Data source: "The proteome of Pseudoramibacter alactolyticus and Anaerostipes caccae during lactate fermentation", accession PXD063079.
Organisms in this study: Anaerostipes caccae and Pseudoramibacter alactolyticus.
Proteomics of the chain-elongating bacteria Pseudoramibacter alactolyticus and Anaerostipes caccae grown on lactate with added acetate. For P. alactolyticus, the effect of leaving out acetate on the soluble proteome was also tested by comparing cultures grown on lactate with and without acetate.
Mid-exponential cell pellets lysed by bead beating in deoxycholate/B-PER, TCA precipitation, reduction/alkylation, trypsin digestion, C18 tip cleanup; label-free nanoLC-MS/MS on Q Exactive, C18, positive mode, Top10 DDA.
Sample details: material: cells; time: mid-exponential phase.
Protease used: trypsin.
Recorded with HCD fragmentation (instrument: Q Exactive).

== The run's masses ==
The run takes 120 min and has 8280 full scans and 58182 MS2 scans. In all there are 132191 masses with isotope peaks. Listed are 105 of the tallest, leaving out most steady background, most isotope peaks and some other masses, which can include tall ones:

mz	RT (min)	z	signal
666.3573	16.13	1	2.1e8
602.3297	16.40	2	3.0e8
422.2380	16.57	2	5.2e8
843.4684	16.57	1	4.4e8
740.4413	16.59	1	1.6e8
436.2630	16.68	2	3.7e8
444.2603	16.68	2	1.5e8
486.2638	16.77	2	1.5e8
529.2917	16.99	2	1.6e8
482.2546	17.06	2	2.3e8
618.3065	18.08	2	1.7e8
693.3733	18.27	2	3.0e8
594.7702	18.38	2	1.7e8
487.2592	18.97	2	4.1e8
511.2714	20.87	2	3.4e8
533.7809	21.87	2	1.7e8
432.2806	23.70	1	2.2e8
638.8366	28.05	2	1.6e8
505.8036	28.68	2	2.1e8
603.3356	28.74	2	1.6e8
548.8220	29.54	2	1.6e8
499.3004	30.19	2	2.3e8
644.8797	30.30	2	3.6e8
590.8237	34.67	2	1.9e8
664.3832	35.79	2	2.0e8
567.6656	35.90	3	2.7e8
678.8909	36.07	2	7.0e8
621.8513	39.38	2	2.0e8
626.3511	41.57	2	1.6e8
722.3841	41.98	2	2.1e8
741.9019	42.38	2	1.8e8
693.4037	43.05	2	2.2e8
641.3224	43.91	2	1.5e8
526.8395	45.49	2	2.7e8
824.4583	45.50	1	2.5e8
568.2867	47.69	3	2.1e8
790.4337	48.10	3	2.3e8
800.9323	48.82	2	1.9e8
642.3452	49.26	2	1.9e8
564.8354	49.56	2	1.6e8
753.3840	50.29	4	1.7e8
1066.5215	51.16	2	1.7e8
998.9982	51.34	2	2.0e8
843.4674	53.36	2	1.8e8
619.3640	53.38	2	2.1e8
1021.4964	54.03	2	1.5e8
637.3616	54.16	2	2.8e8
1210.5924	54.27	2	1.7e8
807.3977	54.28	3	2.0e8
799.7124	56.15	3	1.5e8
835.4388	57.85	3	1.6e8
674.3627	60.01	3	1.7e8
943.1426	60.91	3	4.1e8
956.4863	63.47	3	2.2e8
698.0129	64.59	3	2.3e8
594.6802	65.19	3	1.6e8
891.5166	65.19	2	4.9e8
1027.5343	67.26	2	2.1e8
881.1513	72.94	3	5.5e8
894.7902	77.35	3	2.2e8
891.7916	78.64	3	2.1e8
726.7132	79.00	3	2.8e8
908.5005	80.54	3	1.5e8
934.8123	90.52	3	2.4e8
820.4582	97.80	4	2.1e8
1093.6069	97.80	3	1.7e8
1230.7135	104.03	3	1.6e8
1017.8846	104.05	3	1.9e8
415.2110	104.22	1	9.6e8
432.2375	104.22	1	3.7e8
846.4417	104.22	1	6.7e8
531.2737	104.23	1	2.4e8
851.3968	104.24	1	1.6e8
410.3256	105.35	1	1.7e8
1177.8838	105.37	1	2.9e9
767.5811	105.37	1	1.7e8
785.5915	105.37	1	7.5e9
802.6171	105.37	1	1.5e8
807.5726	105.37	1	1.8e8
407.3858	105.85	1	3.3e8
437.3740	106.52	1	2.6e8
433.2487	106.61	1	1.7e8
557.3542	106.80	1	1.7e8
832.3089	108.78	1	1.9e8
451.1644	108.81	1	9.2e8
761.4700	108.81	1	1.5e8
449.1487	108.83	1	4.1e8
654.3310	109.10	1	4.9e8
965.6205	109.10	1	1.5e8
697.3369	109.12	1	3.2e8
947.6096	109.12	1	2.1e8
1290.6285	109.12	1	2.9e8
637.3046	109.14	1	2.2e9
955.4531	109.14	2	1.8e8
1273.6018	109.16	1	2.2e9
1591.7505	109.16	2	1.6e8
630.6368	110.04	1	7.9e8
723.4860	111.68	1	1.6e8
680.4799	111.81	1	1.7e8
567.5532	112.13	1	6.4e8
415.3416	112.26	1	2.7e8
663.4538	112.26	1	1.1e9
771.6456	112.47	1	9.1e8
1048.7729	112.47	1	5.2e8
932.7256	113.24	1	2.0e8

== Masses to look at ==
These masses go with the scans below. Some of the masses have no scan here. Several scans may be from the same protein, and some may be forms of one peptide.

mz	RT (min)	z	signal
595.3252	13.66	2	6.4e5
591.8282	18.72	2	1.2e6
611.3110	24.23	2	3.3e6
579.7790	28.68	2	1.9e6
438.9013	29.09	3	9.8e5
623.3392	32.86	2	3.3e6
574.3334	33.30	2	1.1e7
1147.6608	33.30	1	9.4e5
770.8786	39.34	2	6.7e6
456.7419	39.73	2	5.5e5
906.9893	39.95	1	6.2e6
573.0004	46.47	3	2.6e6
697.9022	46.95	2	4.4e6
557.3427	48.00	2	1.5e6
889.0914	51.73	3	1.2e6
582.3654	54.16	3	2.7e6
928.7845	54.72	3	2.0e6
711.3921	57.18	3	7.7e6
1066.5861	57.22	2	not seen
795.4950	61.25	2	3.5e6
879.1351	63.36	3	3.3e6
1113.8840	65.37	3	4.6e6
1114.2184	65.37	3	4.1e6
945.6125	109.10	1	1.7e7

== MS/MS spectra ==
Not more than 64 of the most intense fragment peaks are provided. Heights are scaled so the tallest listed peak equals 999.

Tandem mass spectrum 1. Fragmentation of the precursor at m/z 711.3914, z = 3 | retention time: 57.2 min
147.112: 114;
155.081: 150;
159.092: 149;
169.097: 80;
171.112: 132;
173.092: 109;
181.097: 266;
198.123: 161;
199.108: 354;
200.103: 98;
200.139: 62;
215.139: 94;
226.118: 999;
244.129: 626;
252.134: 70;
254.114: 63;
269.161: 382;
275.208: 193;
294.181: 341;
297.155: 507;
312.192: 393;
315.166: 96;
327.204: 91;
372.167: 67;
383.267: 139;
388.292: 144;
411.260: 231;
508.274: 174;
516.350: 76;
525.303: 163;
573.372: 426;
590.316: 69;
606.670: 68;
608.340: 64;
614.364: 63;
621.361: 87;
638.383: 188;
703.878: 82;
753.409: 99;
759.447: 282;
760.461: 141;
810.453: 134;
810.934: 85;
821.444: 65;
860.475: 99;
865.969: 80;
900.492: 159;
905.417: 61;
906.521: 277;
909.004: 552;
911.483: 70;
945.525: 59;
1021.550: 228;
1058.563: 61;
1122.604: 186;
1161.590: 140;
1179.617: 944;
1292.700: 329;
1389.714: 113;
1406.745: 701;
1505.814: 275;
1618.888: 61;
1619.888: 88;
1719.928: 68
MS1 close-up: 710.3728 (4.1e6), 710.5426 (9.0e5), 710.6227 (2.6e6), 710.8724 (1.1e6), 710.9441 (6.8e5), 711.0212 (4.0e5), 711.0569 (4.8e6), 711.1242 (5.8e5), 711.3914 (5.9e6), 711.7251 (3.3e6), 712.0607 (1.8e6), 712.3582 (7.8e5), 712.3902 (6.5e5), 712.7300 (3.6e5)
Candidate sequences:
  AATAPTLVNLGTDFWGQIKK via the M+1 peak, secure, 99%
Assignments: 147.112 is y1 +K, 275.208 is y2 +K, 388.292 is y3 +I, 516.350 is y4 +Q, 573.372 is y5 +G, 759.447 is y6 +W, 906.521 is y7 +F, 1021.550 is y8 +D, 1122.604 is y9 +T, 1179.617 is y10 +G, 590.316 is y10++, 1292.700 is y11 +L, 1406.745 is y12 +N, 703.878 is y12++, 1505.814 is y13 +V, 753.409 is y13++, 1618.888 is y14 +L, 1719.928 is y15 +T, 860.475 is y15++, 909.004 is y16++ +P, 244.129 is b3 +AAT, 315.166 is b4 +A, 1389.714 is y12-NH3, 900.492 is y16-NH3++, 226.118 is b3-H2O, 297.155 is b4-H2O, 608.340 is b7-H2O, 821.444 is b9-H2O, 155.081 is internal-AT-H2O, 169.097 is internal-AP, 171.112 is internal-LG, 173.092 is internal-AT, 181.097 is internal-PT-H2O, 199.108 is internal-PT, 215.139 is internal-TL, 294.181 is internal-PTL-H2O, 312.192 is internal-PTL, 327.204 is internal-LVN, 372.167 is internal-WGQ, 411.260 is internal-PTLV, 525.303 is internal-PTLVN, 638.383 is internal-PTLVNL, 159.092 is imm(W), 1619.888 is y14 M+1

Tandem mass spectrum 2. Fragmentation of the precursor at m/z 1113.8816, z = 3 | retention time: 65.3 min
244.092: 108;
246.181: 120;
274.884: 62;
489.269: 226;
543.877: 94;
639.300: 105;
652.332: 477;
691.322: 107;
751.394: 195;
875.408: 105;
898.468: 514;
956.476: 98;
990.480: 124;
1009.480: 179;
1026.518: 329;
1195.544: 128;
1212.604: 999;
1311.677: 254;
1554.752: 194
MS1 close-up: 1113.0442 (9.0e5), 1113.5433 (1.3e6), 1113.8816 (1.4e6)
Candidate sequences:
  VVSAGQNNVSLKDDANTADQVWQFVYNEVK via the M+1 peak, favoured, 70%
  VVSAGQNNVSLKDDAN[+0.9840]TADQVWQFVYNEVK, outside chance, 10%
Assignments, taking the likeliest candidate: 246.181 is y2 +VK, 489.269 is y4 +NE, 652.332 is y5 +Y, 751.394 is y6 +V, 898.468 is y7 +F, 1026.518 is y8 +Q, 1212.604 is y9 +W, 1311.677 is y10 +V, 1554.752 is y12 +DQ, 956.476 is b10, 1009.480 is y8-NH3, 639.300 is b7-NH3, 244.092 is internal-DQ

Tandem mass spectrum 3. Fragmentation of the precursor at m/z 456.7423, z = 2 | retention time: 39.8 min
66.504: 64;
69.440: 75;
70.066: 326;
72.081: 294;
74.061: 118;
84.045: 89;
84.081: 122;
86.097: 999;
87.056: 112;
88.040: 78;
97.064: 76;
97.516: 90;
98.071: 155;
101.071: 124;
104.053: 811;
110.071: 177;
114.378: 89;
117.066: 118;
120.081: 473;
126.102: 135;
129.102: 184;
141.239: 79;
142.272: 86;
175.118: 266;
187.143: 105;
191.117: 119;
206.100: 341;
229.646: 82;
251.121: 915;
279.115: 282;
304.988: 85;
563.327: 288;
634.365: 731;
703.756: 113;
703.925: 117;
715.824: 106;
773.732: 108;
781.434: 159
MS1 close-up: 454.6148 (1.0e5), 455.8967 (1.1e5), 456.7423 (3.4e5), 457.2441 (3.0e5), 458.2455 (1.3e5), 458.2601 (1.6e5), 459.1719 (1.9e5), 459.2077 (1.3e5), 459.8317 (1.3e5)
Candidate sequences:
  MFAFAGLR, favoured, 70%
Assignments: 175.118 is y1 +R, 563.327 is y5, 634.365 is y6 +A, 781.434 is y7 +F, 279.115 is b2 +MF, 251.121 is a2, 86.097 is imm(L/I), 104.053 is imm(M), 120.081 is imm(F)

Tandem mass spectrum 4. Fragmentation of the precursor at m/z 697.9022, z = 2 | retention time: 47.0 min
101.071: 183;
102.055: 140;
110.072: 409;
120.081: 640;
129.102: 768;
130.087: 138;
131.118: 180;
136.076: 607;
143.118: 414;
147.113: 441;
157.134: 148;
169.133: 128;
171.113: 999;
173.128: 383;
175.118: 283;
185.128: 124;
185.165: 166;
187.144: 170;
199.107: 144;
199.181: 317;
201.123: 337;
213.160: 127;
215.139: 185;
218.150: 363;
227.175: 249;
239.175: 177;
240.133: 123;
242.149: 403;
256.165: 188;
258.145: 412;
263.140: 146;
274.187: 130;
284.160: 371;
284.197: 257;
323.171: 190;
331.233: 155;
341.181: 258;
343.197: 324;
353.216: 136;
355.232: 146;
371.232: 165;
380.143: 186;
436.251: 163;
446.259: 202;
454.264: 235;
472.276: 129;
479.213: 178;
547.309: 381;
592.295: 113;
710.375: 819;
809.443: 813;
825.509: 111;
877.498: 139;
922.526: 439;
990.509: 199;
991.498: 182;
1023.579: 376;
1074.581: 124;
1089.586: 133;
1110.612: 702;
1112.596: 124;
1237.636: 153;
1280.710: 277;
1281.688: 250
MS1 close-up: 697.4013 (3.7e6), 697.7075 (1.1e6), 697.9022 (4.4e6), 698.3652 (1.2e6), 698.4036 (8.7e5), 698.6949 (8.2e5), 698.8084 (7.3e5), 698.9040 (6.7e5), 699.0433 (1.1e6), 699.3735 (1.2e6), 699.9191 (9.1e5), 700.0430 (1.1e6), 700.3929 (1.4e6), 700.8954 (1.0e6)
Candidate sequences:
  IGLSTLVYTDIAK via the M+1 peak, secure, 99%
Assignments: 147.113 is y1 +K, 218.150 is y2 +A, 331.233 is y3 +I, 446.259 is y4 +D, 547.309 is y5 +T, 710.375 is y6 +Y, 809.443 is y7 +V, 922.526 is y8 +L, 1023.579 is y9 +T, 1110.612 is y10 +S, 1280.710 is y12 +GL, 171.113 is b2 +IG, 284.197 is b3 +L, 371.232 is b4 +S, 472.276 is b5 +T, 129.102 is y1-H2O, 130.087 is y1-NH3, 201.123 is y2-NH3, 353.216 is b4-H2O, 454.264 is b5-H2O, 143.118 is a2, 157.134 is internal-IA-CO, 185.128 is internal-IA, 185.165 is internal-LV-CO, 187.144 is internal-TL-CO, 213.160 is internal-LV, 215.139 is internal-TL, 240.133 is internal-GLS-H2O, 258.145 is internal-GLS, 263.140 is internal-VY, 380.143 is internal-YTD, 479.213 is internal-VYTD, 136.076 is imm(Y)

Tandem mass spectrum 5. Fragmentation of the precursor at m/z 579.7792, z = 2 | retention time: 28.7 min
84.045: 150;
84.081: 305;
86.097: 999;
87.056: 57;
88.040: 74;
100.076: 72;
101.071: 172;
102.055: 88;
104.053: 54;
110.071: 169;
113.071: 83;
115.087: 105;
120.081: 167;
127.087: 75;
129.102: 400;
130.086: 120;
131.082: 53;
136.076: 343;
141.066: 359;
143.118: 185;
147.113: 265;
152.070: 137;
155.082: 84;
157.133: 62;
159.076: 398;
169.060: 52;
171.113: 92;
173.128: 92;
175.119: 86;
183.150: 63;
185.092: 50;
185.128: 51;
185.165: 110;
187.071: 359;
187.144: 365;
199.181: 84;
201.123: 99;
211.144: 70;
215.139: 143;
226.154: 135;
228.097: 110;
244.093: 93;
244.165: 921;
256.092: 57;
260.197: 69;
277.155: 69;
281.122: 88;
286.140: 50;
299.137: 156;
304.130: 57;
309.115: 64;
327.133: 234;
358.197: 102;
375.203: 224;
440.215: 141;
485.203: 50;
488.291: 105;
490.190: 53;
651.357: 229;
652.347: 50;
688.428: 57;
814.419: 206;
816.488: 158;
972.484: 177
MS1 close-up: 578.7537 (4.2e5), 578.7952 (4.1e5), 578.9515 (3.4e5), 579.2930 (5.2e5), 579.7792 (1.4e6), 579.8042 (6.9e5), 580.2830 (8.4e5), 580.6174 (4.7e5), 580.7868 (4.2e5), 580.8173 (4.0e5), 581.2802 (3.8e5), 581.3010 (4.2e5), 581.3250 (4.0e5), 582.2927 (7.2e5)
Candidate sequences:
  ADGTYYLMPK, secure, 99%
Assignments: 147.113 is y1 +K, 244.165 is y2 +P, 375.203 is y3 +M, 488.291 is y4 +L, 651.357 is y5 +Y, 814.419 is y6 +Y, 972.484 is y8 +GT, 187.071 is b2 +AD, 244.093 is b3 +G, 129.102 is y1-H2O, 130.086 is y1-NH3, 226.154 is y2-H2O, 169.060 is b2-H2O, 327.133 is b4-H2O, 490.190 is b5-H2O, 159.076 is a2, 277.155 is internal-YL, 440.215 is internal-YYL, 485.203 is internal-GTYY, 84.081 is imm(K-NH3), 86.097 is imm(L/I), 88.040 is imm(D), 104.053 is imm(M), 136.076 is imm(Y)

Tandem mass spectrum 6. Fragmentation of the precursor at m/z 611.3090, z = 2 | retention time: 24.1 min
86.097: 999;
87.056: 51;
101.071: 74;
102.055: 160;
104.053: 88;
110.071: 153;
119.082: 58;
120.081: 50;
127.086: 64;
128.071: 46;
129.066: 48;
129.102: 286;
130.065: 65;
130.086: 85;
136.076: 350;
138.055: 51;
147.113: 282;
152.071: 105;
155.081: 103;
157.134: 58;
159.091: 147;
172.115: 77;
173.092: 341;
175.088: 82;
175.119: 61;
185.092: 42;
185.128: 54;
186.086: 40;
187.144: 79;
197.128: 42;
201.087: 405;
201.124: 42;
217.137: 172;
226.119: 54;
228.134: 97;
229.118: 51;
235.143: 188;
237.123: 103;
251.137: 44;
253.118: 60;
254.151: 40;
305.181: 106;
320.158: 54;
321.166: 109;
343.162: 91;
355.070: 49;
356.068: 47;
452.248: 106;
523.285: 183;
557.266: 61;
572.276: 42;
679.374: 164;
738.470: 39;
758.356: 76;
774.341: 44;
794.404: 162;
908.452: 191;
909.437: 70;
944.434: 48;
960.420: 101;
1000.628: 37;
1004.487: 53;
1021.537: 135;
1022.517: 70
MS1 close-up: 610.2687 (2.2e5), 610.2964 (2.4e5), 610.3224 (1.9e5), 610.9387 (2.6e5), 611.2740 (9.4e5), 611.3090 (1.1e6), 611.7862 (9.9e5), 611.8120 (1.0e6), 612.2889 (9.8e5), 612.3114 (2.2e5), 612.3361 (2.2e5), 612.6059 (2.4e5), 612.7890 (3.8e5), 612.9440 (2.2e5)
Candidate sequences:
  AELNDGVAFSAK, secure, 99%
Assignments: 147.113 is y1 +K, 305.181 is y3 +SA, 452.248 is y4 +F, 523.285 is y5 +A, 679.374 is y7 +GV, 794.404 is y8 +D, 908.452 is y9 +N, 1021.537 is y10 +L, 201.087 is b2 +AE, 129.102 is y1-H2O, 130.086 is y1-NH3, 201.124 is y2-NH3, 173.092 is a2, 228.134 is internal-LN, 343.162 is internal-LND, 86.097 is imm(L/I), 87.056 is imm(N), 102.055 is imm(E), 120.081 is imm(F)

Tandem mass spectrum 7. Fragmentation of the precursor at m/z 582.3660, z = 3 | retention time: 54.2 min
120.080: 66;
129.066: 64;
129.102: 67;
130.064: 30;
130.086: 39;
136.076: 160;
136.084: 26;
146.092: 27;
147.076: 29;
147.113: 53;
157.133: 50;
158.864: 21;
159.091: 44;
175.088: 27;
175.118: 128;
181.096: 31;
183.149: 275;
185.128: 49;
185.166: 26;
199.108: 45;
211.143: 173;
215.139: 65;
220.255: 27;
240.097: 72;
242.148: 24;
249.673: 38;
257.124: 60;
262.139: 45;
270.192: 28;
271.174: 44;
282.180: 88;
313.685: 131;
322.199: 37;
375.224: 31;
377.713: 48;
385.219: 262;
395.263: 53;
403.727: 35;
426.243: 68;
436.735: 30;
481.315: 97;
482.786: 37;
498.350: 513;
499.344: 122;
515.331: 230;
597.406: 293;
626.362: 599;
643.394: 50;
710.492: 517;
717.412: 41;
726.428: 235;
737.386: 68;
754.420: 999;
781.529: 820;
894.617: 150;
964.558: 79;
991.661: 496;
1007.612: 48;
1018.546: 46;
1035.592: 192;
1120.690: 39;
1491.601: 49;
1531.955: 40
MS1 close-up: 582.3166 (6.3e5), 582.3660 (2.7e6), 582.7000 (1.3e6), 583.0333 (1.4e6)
Candidate sequences:
  RIDLQQPLAIVPILR, secure, 99%
Assignments: 175.118 is y1 +R, 249.673 is y4++ +PIL, 597.406 is y5 +V, 710.492 is y6 +I, 781.529 is y7 +A, 894.617 is y8 +L, 991.661 is y9 +P, 270.192 is b2 +RI, 385.219 is b3 +D, 626.362 is b5 +LQ, 313.685 is b5++, 754.420 is b6 +Q, 377.713 is b6++, 426.243 is b7++ +P, 964.558 is b8 +L, 482.786 is b8++, 1035.592 is b9 +A, 271.174 is y2-NH3, 481.315 is y4-NH3, 737.386 is b6-NH3, 726.428 is a6, 157.133 is internal-LA-CO, 183.149 is internal-PL-CO, 185.128 is internal-LA, 211.143 is internal-PL, 242.148 is internal-LQ, 257.124 is internal-QQ, 282.180 is internal-PLA, 395.263 is internal-PLAI

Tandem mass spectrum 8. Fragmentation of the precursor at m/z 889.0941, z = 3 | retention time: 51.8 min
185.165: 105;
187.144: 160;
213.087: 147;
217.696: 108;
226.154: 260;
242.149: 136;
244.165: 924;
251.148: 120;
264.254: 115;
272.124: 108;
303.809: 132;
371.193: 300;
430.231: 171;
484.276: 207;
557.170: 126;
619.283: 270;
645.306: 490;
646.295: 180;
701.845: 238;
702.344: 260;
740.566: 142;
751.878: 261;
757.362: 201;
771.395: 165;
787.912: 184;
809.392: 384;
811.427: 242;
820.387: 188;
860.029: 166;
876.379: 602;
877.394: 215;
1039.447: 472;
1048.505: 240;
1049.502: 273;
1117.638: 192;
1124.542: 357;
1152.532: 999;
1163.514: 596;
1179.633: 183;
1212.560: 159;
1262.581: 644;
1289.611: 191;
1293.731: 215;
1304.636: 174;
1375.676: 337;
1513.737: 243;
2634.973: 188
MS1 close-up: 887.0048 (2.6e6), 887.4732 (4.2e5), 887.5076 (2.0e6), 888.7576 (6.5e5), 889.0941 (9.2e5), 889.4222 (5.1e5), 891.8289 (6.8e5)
Candidate sequences:
  RFEADGAEYLHLVDLDGAFDGEPK via the M+1 peak, probable, 90%
Assignments: 244.165 is y2 +PK, 430.231 is y4 +GE, 820.387 is y8, 1048.505 is y10 +LD, 1163.514 is y11 +D, 1262.581 is y12 +V, 1375.676 is y13 +L, 619.283 is b5, 876.379 is b8 +GAE, 1039.447 is b9 +Y, 1152.532 is b10 +L, 1289.611 is b11 +H, 645.306 is b11++, 701.845 is b12++ +L, 226.154 is y2-H2O, 1124.542 is a10, 251.148 is internal-LH, 702.344 is b12++ M+1, 1049.502 is y10 M+1

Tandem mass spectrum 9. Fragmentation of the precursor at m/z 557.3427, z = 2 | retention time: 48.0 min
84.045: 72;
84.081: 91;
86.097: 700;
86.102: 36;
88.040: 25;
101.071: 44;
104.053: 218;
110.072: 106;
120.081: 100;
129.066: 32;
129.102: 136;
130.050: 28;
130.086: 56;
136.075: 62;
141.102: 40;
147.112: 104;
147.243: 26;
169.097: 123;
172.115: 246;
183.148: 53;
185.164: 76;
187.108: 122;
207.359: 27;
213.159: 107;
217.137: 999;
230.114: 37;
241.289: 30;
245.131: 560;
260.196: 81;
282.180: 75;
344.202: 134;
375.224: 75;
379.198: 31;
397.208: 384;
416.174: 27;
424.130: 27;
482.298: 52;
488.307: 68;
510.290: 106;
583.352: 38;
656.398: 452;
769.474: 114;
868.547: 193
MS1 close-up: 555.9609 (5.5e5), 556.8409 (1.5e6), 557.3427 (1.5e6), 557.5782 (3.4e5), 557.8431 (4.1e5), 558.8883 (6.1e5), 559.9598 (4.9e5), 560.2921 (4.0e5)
Candidate sequences:
  MIVLPAIDIK via the M+1 peak, secure, 99%
Assignments: 147.112 is y1 +K, 260.196 is y2 +I, 375.224 is y3 +D, 488.307 is y4 +I, 656.398 is y6 +PA, 769.474 is y7 +L, 868.547 is y8 +V, 245.131 is b2 +MI, 344.202 is b3 +V, 129.102 is y1-H2O, 130.086 is y1-NH3, 217.137 is a2, 141.102 is internal-PA-CO, 169.097 is internal-PA, 185.164 is internal-IV-CO, 213.159 is internal-IV, 282.180 is internal-LPA, 397.208 is internal-PAID, 510.290 is internal-PAIDI, 84.081 is imm(K-NH3), 86.097 is imm(L/I), 88.040 is imm(D), 104.053 is imm(M)

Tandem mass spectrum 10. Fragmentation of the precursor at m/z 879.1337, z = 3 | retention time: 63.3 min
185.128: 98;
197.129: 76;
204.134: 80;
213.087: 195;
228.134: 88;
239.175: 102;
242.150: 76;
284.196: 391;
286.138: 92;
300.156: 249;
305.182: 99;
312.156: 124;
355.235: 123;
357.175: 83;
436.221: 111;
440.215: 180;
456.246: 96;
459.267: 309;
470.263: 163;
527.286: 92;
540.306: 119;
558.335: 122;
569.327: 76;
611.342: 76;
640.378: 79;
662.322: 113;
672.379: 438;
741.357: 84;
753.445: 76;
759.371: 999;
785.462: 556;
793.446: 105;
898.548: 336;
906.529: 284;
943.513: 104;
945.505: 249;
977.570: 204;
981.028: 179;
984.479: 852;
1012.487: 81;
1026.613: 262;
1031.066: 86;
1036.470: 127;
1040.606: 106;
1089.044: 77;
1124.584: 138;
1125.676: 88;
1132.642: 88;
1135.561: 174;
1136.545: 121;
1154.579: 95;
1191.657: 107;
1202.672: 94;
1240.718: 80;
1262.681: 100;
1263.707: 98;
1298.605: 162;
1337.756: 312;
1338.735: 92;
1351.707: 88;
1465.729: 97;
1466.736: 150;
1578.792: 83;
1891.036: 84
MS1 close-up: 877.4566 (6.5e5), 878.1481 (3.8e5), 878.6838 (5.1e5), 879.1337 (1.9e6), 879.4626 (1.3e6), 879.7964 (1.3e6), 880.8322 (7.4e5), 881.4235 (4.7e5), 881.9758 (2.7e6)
Candidate sequences:
  AGIGMVSGFTDVYPDVQILNVGVQR, probable, 90%
Assignments: 459.267 is y4, 558.335 is y5 +V, 672.379 is y6 +N, 785.462 is y7 +L, 898.548 is y8 +I, 1026.613 is y9 +Q, 1125.676 is y10 +V, 1240.718 is y11 +D, 1337.756 is y12 +P, 242.150 is b3 +AGI, 1036.470 is b11, 1135.561 is b12 +V, 1298.605 is b13 +Y, 228.134 is internal-GIG, 312.156 is internal-PDV, 355.235 is internal-QIL, 440.215 is internal-PDVQ, 456.246 is internal-DVQI

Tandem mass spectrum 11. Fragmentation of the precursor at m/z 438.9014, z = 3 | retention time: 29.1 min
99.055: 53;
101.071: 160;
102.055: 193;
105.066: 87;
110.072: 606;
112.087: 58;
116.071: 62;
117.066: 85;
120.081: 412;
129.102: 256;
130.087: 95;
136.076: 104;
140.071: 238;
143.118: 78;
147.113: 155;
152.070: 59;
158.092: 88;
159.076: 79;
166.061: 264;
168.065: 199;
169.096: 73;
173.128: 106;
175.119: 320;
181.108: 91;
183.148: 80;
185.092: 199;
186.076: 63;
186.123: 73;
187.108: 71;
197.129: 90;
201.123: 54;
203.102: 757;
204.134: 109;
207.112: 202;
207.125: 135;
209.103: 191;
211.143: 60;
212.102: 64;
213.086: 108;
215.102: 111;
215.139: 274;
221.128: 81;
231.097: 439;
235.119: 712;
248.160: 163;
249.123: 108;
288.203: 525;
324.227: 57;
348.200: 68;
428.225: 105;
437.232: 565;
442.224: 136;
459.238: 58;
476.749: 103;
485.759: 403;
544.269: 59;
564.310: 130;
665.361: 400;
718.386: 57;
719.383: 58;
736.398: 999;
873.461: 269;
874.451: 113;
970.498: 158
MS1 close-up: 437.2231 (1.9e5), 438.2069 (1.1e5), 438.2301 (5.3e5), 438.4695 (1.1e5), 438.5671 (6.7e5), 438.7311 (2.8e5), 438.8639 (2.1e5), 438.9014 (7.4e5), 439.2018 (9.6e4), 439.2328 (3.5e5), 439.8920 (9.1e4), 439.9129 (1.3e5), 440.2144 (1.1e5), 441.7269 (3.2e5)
Candidate sequences:
  TEIPHATFEIR via the M+1 peak, secure, 99%
Assignments: 175.119 is y1 +R, 288.203 is y2 +I, 564.310 is y4 +FE, 665.361 is y5 +T, 736.398 is y6 +A, 873.461 is y7 +H, 437.232 is y7++, 485.759 is y8++ +P, 231.097 is b2 +TE, 158.092 is y1-NH3, 718.386 is y6-H2O, 428.225 is y7-H2O++, 476.749 is y8-H2O++, 213.086 is b2-H2O, 203.102 is a2, 181.108 is internal-HA-CO, 183.148 is internal-IP-CO, 207.125 is internal-PH-CO, 209.103 is internal-HA, 211.143 is internal-IP, 221.128 is internal-TF-CO, 235.119 is internal-PH, 249.123 is internal-TF, 348.200 is internal-IPH, 102.055 is imm(E), 110.072 is imm(H), 112.087 is imm(R-NH3), 120.081 is imm(F), 719.383 is y6-H2O M+1

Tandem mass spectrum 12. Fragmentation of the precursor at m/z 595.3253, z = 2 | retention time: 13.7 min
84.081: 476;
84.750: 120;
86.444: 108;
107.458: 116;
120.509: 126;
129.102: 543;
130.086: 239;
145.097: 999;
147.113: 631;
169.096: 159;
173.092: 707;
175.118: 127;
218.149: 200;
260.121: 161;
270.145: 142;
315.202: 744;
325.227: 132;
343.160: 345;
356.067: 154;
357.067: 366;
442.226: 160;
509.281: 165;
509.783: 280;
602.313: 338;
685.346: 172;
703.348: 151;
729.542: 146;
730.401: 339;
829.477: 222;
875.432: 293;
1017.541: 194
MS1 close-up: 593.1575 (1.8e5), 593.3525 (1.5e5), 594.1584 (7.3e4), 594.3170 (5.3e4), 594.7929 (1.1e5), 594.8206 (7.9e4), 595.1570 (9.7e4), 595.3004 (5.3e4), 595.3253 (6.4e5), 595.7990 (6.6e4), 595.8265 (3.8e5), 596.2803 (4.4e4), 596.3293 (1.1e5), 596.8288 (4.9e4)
Candidate sequences:
  TASTVKDTAPAK, secure, 99%
Assignments: 147.113 is y1 +K, 218.149 is y2 +A, 315.202 is y3 +P, 602.313 is y6 +DTA, 730.401 is y7 +K, 829.477 is y8 +V, 1017.541 is y10 +ST, 509.281 is y10++, 173.092 is b2 +TA, 260.121 is b3 +S, 703.348 is b7, 875.432 is b9 +TA, 129.102 is y1-H2O, 130.086 is y1-NH3, 343.160 is b4-H2O, 442.226 is b5-H2O, 685.346 is b7-H2O, 145.097 is a2, 169.096 is internal-AP, 270.145 is internal-TAP, 84.081 is imm(K-NH3)

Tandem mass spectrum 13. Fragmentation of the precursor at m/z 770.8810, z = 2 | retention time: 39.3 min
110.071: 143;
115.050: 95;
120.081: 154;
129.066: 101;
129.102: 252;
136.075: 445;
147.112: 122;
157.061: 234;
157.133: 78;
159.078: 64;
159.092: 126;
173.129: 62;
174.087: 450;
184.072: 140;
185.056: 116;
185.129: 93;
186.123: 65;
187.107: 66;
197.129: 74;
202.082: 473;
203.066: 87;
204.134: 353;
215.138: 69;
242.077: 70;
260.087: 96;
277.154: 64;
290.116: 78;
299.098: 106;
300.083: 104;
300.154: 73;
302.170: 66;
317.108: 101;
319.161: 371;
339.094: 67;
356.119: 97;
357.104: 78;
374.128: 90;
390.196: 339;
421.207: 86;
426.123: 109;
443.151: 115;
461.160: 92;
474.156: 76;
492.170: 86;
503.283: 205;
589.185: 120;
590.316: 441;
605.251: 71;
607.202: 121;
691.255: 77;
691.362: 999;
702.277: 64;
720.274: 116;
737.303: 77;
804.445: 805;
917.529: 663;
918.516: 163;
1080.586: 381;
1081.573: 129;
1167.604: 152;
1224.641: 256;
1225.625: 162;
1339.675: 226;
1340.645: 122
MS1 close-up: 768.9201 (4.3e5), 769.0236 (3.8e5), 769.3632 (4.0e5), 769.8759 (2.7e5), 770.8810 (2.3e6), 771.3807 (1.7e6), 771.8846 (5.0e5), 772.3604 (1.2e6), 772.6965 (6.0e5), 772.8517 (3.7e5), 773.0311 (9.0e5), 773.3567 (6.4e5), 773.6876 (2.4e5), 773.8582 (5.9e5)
Candidate sequences:
  NSDGSYLITSLADGK, secure, 99%
Assignments: 147.112 is y1 +K, 204.134 is y2 +G, 319.161 is y3 +D, 390.196 is y4 +A, 503.283 is y5 +L, 590.316 is y6 +S, 691.362 is y7 +T, 804.445 is y8 +I, 917.529 is y9 +L, 1080.586 is y10 +Y, 1167.604 is y11 +S, 1224.641 is y12 +G, 1339.675 is y13 +D, 202.082 is b2 +NS, 317.108 is b3 +D, 374.128 is b4 +G, 461.160 is b5 +S, 737.303 is b7 +YL, 129.102 is y1-H2O, 186.123 is y2-H2O, 187.107 is y2-NH3, 184.072 is b2-H2O, 185.056 is b2-NH3, 299.098 is b3-H2O, 300.083 is b3-NH3, 356.119 is b4-H2O, 357.104 is b4-NH3, 443.151 is b5-H2O, 607.202 is b6-NH3, 720.274 is b7-NH3, 174.087 is a2, 157.133 is internal-LA-CO, 185.129 is internal-LA, 197.129 is internal-IT-H2O, 203.066 is internal-SD, 215.138 is internal-IT, 242.077 is internal-SDG-H2O, 260.087 is internal-SDG, 277.154 is internal-YL, 300.154 is internal-LAD, 302.170 is internal-ITS, 421.207 is internal-GSYL, 136.075 is imm(Y)

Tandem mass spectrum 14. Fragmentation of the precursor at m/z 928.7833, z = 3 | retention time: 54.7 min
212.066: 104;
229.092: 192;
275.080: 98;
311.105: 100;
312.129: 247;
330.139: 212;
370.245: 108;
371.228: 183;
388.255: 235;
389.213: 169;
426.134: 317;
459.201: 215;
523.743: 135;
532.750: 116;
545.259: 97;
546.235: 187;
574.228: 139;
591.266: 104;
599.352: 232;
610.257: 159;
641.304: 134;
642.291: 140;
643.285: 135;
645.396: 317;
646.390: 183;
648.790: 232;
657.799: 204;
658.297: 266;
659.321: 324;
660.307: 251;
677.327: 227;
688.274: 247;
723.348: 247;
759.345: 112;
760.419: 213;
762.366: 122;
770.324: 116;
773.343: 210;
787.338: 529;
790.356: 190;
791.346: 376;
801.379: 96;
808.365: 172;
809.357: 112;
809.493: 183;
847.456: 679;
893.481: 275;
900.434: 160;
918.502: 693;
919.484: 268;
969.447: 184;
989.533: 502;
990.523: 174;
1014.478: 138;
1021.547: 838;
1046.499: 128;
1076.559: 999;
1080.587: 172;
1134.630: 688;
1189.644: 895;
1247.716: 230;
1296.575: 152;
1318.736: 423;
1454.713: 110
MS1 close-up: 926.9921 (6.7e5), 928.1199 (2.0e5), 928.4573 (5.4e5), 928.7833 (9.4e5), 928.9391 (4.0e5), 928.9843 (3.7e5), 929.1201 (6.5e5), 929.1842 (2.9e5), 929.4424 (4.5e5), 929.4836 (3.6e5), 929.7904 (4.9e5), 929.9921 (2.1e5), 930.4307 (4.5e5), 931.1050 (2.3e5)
Candidate sequences:
  NNTFSLMPASSAC[+57.0215]NVLSAASDGTVQIK via the M+1 peak, probable, 85%
  NNTFSLMPASSAC[+57.0215]N[+0.9840]VLSAASDGTVQIK, outside chance, 5%
Assignments, taking the likeliest candidate: 388.255 is y3 +QIK, 645.396 is y6 +GTV, 760.419 is y7 +D, 847.456 is y8 +S, 918.502 is y9 +A, 989.533 is y10 +A, 1076.559 is y11 +S, 1189.644 is y12 +L, 229.092 is b2 +NN, 330.139 is b3 +T, 677.327 is b6 +FSL, 808.365 is b7 +M, 370.245 is y3-H2O, 371.228 is y3-NH3, 212.066 is b2-NH3, 312.129 is b3-H2O, 459.201 is b4-H2O, 546.235 is b5-H2O, 659.321 is b6-H2O, 660.307 is b6-NH3, 790.356 is b7-H2O, 791.346 is b7-NH3, 275.080 is internal-C[+57.0215]N, 574.228 is internal-PASSAC[+57.0215]

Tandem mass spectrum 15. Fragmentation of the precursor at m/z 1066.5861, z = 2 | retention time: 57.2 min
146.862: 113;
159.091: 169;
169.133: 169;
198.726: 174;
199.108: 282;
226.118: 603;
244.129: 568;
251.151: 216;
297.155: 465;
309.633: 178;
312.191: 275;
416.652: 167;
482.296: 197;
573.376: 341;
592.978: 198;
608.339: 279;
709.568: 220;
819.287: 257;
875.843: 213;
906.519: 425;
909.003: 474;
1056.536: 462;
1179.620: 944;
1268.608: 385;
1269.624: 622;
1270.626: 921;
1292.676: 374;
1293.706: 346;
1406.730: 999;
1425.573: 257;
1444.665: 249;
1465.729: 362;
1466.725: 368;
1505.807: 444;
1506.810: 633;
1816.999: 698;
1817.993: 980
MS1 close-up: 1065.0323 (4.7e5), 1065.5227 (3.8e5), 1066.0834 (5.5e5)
Candidate sequences:
  AATAPTLVNLGTDFWGQIKK via the M+1 peak, probable, 90%
Assignments: 573.376 is y5, 906.519 is y7 +FW, 1179.620 is y10 +GTD, 1292.676 is y11 +L, 1406.730 is y12 +N, 1505.807 is y13 +V, 1816.999 is y16 +PTL, 909.003 is y16++, 244.129 is b3 +AAT, 226.118 is b3-H2O, 297.155 is b4-H2O, 608.339 is b7-H2O, 199.108 is internal-PT, 312.191 is internal-PTL, 159.091 is imm(W), 1506.810 is y13 M+1, 1817.993 is y16 M+1

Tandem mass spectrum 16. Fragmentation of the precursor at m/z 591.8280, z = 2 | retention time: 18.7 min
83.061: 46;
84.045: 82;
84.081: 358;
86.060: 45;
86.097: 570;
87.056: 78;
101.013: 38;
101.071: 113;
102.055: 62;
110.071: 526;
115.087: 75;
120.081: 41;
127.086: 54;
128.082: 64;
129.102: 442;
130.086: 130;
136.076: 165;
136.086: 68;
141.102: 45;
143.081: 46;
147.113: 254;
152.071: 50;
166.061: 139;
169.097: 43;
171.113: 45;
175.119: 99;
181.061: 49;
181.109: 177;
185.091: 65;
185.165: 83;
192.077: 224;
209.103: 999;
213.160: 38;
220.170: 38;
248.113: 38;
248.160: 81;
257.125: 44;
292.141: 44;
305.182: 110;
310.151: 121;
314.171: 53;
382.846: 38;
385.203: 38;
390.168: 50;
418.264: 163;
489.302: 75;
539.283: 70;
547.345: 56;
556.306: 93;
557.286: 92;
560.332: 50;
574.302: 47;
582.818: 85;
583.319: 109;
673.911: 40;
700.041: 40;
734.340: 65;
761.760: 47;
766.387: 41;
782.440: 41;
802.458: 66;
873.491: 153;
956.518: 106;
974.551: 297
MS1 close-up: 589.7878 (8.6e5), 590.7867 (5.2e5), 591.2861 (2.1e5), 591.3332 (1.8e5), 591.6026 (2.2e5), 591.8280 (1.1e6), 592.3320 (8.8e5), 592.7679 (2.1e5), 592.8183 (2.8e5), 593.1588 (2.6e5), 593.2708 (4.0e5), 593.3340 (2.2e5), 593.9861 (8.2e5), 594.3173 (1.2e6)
Candidate sequences:
  AHTAELAALGTK, secure, 99%
Assignments: 147.113 is y1 +K, 248.160 is y2 +T, 305.182 is y3 +G, 418.264 is y4 +L, 489.302 is y5 +A, 560.332 is y6 +A, 802.458 is y8 +EL, 873.491 is y9 +A, 974.551 is y10 +T, 556.306 is y11++ +H, 209.103 is b2 +AH, 310.151 is b3 +T, 129.102 is y1-H2O, 130.086 is y1-NH3, 292.141 is b3-H2O, 181.109 is a2, 582.818 is parent-H2O++, 583.319 is parent-NH3++, 115.087 is internal-AA-CO, 143.081 is internal-AA, 171.113 is internal-LG, 314.171 is internal-AEL, 84.045 is imm(E-H2O), 84.081 is imm(K-NH3), 86.097 is imm(L/I), 102.055 is imm(E), 110.071 is imm(H)

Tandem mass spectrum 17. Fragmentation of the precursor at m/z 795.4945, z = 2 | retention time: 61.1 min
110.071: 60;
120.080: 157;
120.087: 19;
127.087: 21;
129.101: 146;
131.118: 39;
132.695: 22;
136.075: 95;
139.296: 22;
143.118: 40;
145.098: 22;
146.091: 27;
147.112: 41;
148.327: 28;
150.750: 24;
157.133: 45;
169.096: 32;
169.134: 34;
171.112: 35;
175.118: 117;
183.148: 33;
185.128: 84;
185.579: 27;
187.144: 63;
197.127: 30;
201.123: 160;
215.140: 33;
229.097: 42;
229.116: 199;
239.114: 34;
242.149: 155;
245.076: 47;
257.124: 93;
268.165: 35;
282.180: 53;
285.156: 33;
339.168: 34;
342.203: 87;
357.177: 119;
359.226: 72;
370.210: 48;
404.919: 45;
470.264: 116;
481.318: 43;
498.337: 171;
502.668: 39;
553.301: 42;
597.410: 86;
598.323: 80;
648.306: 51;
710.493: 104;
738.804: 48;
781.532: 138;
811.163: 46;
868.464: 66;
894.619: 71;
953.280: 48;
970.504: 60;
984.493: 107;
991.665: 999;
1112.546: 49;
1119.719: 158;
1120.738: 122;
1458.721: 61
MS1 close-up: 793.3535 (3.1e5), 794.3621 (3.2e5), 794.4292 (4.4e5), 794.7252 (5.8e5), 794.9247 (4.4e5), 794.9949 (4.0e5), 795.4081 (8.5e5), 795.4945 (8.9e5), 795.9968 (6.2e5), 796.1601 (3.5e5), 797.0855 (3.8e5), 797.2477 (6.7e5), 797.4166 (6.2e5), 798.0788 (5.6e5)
Candidate sequences:
  IDLQQPLAIVPILR via the M+1 peak, secure, 99%
Assignments: 175.118 is y1 +R, 498.337 is y4 +PIL, 597.410 is y5 +V, 710.493 is y6 +I, 781.532 is y7 +A, 894.619 is y8 +L, 991.665 is y9 +P, 1119.719 is y10 +Q, 229.116 is b2 +ID, 342.203 is b3 +L, 470.264 is b4 +Q, 598.323 is b5 +Q, 481.318 is y4-NH3, 201.123 is a2, 157.133 is internal-LA-CO, 169.134 is internal-VP-CO, 185.128 is internal-LA, 197.127 is internal-VP, 242.149 is internal-LQ, 257.124 is internal-QQ, 282.180 is internal-PLA, 357.177 is internal-DLQ, 370.210 is internal-LQQ

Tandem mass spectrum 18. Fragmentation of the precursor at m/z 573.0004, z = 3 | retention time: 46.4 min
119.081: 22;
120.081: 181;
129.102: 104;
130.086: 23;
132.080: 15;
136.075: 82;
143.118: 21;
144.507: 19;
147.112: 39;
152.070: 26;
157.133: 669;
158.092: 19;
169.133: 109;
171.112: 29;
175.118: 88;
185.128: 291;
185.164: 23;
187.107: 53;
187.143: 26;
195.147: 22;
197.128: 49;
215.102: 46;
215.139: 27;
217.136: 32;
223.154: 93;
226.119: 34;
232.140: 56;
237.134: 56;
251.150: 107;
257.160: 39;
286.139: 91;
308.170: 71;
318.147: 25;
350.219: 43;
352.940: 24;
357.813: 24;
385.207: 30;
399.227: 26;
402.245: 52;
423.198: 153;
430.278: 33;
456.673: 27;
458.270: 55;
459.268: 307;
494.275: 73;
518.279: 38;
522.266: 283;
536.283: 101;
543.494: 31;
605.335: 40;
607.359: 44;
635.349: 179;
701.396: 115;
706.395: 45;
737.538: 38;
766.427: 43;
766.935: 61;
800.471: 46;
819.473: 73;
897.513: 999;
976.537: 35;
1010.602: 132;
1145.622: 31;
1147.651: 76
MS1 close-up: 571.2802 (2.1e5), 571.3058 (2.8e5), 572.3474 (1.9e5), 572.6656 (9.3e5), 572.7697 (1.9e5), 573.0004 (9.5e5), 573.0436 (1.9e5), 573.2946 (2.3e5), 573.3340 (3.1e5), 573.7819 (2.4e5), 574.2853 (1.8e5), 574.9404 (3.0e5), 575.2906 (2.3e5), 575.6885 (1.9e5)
Candidate sequences:
  AIVDAVHIPVELGGGIR via the M+1 peak, secure, 99%
Assignments: 175.118 is y1 +R, 402.245 is y4 +GGI, 459.268 is y5 +G, 701.396 is y7 +EL, 800.471 is y8 +V, 897.513 is y9 +P, 1010.602 is y10 +I, 1147.651 is y11 +H, 766.427 is y15++, 185.128 is b2 +AI, 399.227 is b4 +VD, 706.395 is b7 +AVH, 819.473 is b8 +I, 158.092 is y1-NH3, 157.133 is a2, 143.118 is internal-AV-CO, 169.133 is internal-PV-CO, 171.112 is internal-AV, 187.107 is internal-VD-CO, 197.128 is internal-PV, 215.102 is internal-VD, 223.154 is internal-HI-CO, 237.134 is internal-VH, 251.150 is internal-HI, 286.139 is internal-VDA, 308.170 is internal-AVH, 350.219 is internal-VHI, 385.207 is internal-VDAV, 423.198 is internal-DAVH, 766.935 is y15++ M+1

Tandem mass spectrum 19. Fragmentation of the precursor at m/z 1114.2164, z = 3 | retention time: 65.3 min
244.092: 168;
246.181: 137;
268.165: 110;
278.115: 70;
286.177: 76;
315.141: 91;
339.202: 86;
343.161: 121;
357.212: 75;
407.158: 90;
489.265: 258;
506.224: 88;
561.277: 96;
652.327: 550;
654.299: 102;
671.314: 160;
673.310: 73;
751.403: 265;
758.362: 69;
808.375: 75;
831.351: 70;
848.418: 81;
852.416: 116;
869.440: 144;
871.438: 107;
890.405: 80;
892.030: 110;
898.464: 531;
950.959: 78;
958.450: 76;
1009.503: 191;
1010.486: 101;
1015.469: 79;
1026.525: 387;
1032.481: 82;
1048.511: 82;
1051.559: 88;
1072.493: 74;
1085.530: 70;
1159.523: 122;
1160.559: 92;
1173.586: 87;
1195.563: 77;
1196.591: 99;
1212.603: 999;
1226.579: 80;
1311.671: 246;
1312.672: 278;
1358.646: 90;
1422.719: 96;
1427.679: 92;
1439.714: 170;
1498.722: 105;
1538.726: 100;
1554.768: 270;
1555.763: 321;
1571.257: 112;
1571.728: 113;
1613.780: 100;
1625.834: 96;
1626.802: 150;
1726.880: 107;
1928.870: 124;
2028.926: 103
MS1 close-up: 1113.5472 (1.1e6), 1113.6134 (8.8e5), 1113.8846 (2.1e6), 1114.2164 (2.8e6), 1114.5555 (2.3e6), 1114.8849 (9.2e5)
Candidate sequences:
  VVSAGQNNVSLKDDAN[+0.9840]TADQVWQFVYNEVK via the M+1 peak, uncertain, 60%
  VVSAGQNNVSLKDDANTADQVWQFVYNEVK via the M+2 peak, outside chance, 25%
Assignments, taking the likeliest candidate: 246.181 is y2 +VK, 489.265 is y4 +NE, 652.327 is y5 +Y, 751.403 is y6 +V, 898.464 is y7 +F, 1026.525 is y8 +Q, 1212.603 is y9 +W, 1311.671 is y10 +V, 1439.714 is y11 +Q, 1554.768 is y12 +D, 1571.257 is y28++, 286.177 is b3 +VVS, 357.212 is b4 +A, 869.440 is b9, 1312.672 is b13, 1498.722 is b15 +DA, 1613.780 is b16 +N[+0.9840], 950.959 is b19++ +TAD, 2028.926 is b20 +Q, 1009.503 is y8-NH3, 1195.563 is y9-NH3, 1422.719 is y11-NH3, 268.165 is b3-H2O, 339.202 is b4-H2O, 852.416 is b9-NH3, 1051.559 is b11-H2O, 1538.726 is b28-H2O++, 244.092 is internal-DQ, 278.115 is internal-YN, 343.161 is internal-DQV, 407.158 is internal-YNE, 506.224 is internal-VYNE, 561.277 is internal-VWQF, 1555.763 is y12 M+1

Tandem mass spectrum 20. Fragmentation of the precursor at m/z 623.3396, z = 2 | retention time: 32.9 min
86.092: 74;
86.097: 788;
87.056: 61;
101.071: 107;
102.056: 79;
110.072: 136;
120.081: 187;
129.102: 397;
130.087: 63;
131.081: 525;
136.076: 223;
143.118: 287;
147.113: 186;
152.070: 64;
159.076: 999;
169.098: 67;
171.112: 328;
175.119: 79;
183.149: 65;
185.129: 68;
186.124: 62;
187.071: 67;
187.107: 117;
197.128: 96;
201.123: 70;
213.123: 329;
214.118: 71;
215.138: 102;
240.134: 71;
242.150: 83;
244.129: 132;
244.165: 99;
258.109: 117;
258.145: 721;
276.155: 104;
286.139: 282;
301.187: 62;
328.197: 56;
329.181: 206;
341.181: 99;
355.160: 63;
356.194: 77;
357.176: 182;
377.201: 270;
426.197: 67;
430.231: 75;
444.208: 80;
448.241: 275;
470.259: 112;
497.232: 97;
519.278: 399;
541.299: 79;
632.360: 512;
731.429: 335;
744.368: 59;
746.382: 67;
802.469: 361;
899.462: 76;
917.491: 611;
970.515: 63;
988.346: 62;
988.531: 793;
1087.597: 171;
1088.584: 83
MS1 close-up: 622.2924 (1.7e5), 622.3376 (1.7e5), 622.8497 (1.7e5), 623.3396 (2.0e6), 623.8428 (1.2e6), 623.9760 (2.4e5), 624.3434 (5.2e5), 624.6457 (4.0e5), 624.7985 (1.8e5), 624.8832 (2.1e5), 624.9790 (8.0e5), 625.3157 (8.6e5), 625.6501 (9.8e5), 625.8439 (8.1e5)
Candidate sequences:
  SAVADAVIAATEK, secure, 99%
Assignments: 147.113 is y1 +K, 276.155 is y2 +E, 377.201 is y3 +T, 448.241 is y4 +A, 519.278 is y5 +A, 632.360 is y6 +I, 731.429 is y7 +V, 802.469 is y8 +A, 917.491 is y9 +D, 988.531 is y10 +A, 1087.597 is y11 +V, 159.076 is b2 +SA, 258.145 is b3 +V, 329.181 is b4 +A, 444.208 is b5 +D, 970.515 is b11, 129.102 is y1-H2O, 130.087 is y1-NH3, 430.231 is y4-H2O, 240.134 is b3-H2O, 426.197 is b5-H2O, 497.232 is b6-H2O, 131.081 is a2, 301.187 is a4, 143.118 is internal-AV-CO, 171.112 is internal-AV, 185.129 is internal-IA, 187.071 is internal-AD, 242.150 is internal-AVA, 244.129 is internal-AAT, 258.109 is internal-ADA, 286.139 is internal-VAD, 357.176 is internal-AVAD, 86.097 is imm(L/I), 102.056 is imm(E)

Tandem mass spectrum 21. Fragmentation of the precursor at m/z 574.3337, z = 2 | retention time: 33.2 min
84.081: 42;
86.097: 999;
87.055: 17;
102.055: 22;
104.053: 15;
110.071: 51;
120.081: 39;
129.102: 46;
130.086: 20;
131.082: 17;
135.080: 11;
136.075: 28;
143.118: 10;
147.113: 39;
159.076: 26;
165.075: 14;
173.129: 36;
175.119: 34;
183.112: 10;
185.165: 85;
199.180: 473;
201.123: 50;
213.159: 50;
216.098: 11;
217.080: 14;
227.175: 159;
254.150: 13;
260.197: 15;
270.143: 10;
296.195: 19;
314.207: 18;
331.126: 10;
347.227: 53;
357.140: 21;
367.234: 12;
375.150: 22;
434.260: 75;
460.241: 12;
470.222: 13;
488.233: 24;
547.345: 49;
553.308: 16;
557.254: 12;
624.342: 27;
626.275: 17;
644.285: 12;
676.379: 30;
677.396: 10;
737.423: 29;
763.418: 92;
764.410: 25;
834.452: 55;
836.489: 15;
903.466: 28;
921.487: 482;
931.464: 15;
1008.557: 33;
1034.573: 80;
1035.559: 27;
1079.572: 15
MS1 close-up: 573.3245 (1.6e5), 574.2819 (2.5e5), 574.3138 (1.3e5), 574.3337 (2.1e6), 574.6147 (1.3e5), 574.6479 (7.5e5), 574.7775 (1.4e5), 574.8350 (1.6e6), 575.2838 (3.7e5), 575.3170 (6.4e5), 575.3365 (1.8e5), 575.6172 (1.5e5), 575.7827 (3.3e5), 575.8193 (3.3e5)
Candidate sequences:
  ILSASELSSLK, secure, 99%
Assignments: 147.113 is y1 +K, 260.197 is y2 +L, 347.227 is y3 +S, 434.260 is y4 +S, 547.345 is y5 +L, 763.418 is y7 +SE, 834.452 is y8 +A, 921.487 is y9 +S, 1034.573 is y10 +L, 227.175 is b2 +IL, 314.207 is b3 +S, 129.102 is y1-H2O, 130.086 is y1-NH3, 296.195 is b3-H2O, 367.234 is b4-H2O, 199.180 is a2, 131.082 is internal-SA-CO, 159.076 is internal-SA, 173.129 is internal-LS-CO, 183.112 is internal-LS-H2O, 201.123 is internal-LS, 217.080 is internal-SE, 375.150 is internal-SASE, 84.081 is imm(K-NH3), 86.097 is imm(L/I), 102.055 is imm(E)

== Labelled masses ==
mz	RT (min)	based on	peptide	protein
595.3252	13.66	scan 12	TASTVKDTAPAK	Ricin-type beta-trefoil lectin domain protein (E6MEY8)
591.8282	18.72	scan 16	AHTAELAALGTK	Alcohol dehydrogenase, iron-dependent (E6MDD4)
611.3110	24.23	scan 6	AELNDGVAFSAK	Ricin-type beta-trefoil lectin domain protein (E6MEY8)
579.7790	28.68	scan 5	ADGTYYLMPK	Ricin-type beta-trefoil lectin domain protein (E6MEY8)
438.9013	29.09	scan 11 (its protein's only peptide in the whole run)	TEIPHATFEIR via the M+1 peak	Uncharacterized protein (E6MKE1) (rests on one peptide)
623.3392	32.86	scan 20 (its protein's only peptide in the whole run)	SAVADAVIAATEK	proC (rests on one peptide)
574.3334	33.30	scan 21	ILSASELSSLK	Ricin-type beta-trefoil lectin domain protein (E6MEY8)
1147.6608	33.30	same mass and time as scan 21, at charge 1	ILSASELSSLK	Ricin-type beta-trefoil lectin domain protein (E6MEY8)
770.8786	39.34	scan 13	NSDGSYLITSLADGK	Ricin-type beta-trefoil lectin domain protein (E6MEY8)
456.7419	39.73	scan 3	MFAFAGLR (uncertain)	Alcohol dehydrogenase, iron-dependent (E6MDD4), if the peptide is right
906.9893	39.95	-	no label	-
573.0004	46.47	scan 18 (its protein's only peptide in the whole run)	AIVDAVHIPVELGGGIR via the M+1 peak	hisA (rests on one peptide)
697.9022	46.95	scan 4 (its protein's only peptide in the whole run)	IGLSTLVYTDIAK via the M+1 peak	hisA (rests on one peptide)
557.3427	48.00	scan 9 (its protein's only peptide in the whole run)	MIVLPAIDIK via the M+1 peak	hisA (rests on one peptide)
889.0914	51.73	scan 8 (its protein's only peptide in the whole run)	RFEADGAEYLHLVDLDGAFDGEPK via the M+1 peak	hisA (rests on one peptide)
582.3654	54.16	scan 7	RIDLQQPLAIVPILR	upp
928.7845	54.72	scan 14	NNTFSLMPASSAC[+57.0215]NVLSAASDGTVQIK via the M+1 peak	Ricin-type beta-trefoil lectin domain protein (E6MEY8)
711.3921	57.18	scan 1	AATAPTLVNLGTDFWGQIKK via the M+1 peak	Ricin-type beta-trefoil lectin domain protein (E6MEY8)
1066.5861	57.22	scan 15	AATAPTLVNLGTDFWGQIKK via the M+1 peak	Ricin-type beta-trefoil lectin domain protein (E6MEY8)
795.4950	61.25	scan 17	IDLQQPLAIVPILR via the M+1 peak	upp
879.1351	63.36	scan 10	AGIGMVSGFTDVYPDVQILNVGVQR	upp
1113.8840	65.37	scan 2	VVSAGQNNVSLKDDANTADQVWQFVYNEVK via the M+1 peak (uncertain)	Ricin-type beta-trefoil lectin domain protein (E6MEY8), if the peptide is right
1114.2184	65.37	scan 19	VVSAGQNNVSLKDDAN[+0.9840]TADQVWQFVYNEVK via the M+1 peak (uncertain)	Ricin-type beta-trefoil lectin domain protein (E6MEY8)
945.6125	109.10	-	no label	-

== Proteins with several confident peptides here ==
- Scans 1, 5, 6, 12, 13, 14, 15, 19 and 21: 8 peptides of Ricin-type beta-trefoil lectin domain protein (HMP0721_0571, E6MEY8). These scans cover residues 35-46, 55-84, 129-155, 169-191, 243-262, 343-352 and 442-456 of its 701 residues. Scan 2 may belong here too.
- Scans 4, 8, 9 and 18: 4 peptides of 1-(5-phosphoribosyl)-5-[(5-phosphoribosylamino)methylideneamino] imidazole-4-carboxamide isomerase (hisA, E6MGI8). These scans cover residues 1-10, 38-61, 68-84 and 158-170 of its 235 residues.
- Scans 7, 10 and 17: 3 peptides of Uracil phosphoribosyltransferase (upp, E6MGQ7). These scans cover residues 83-122 of its 228 residues.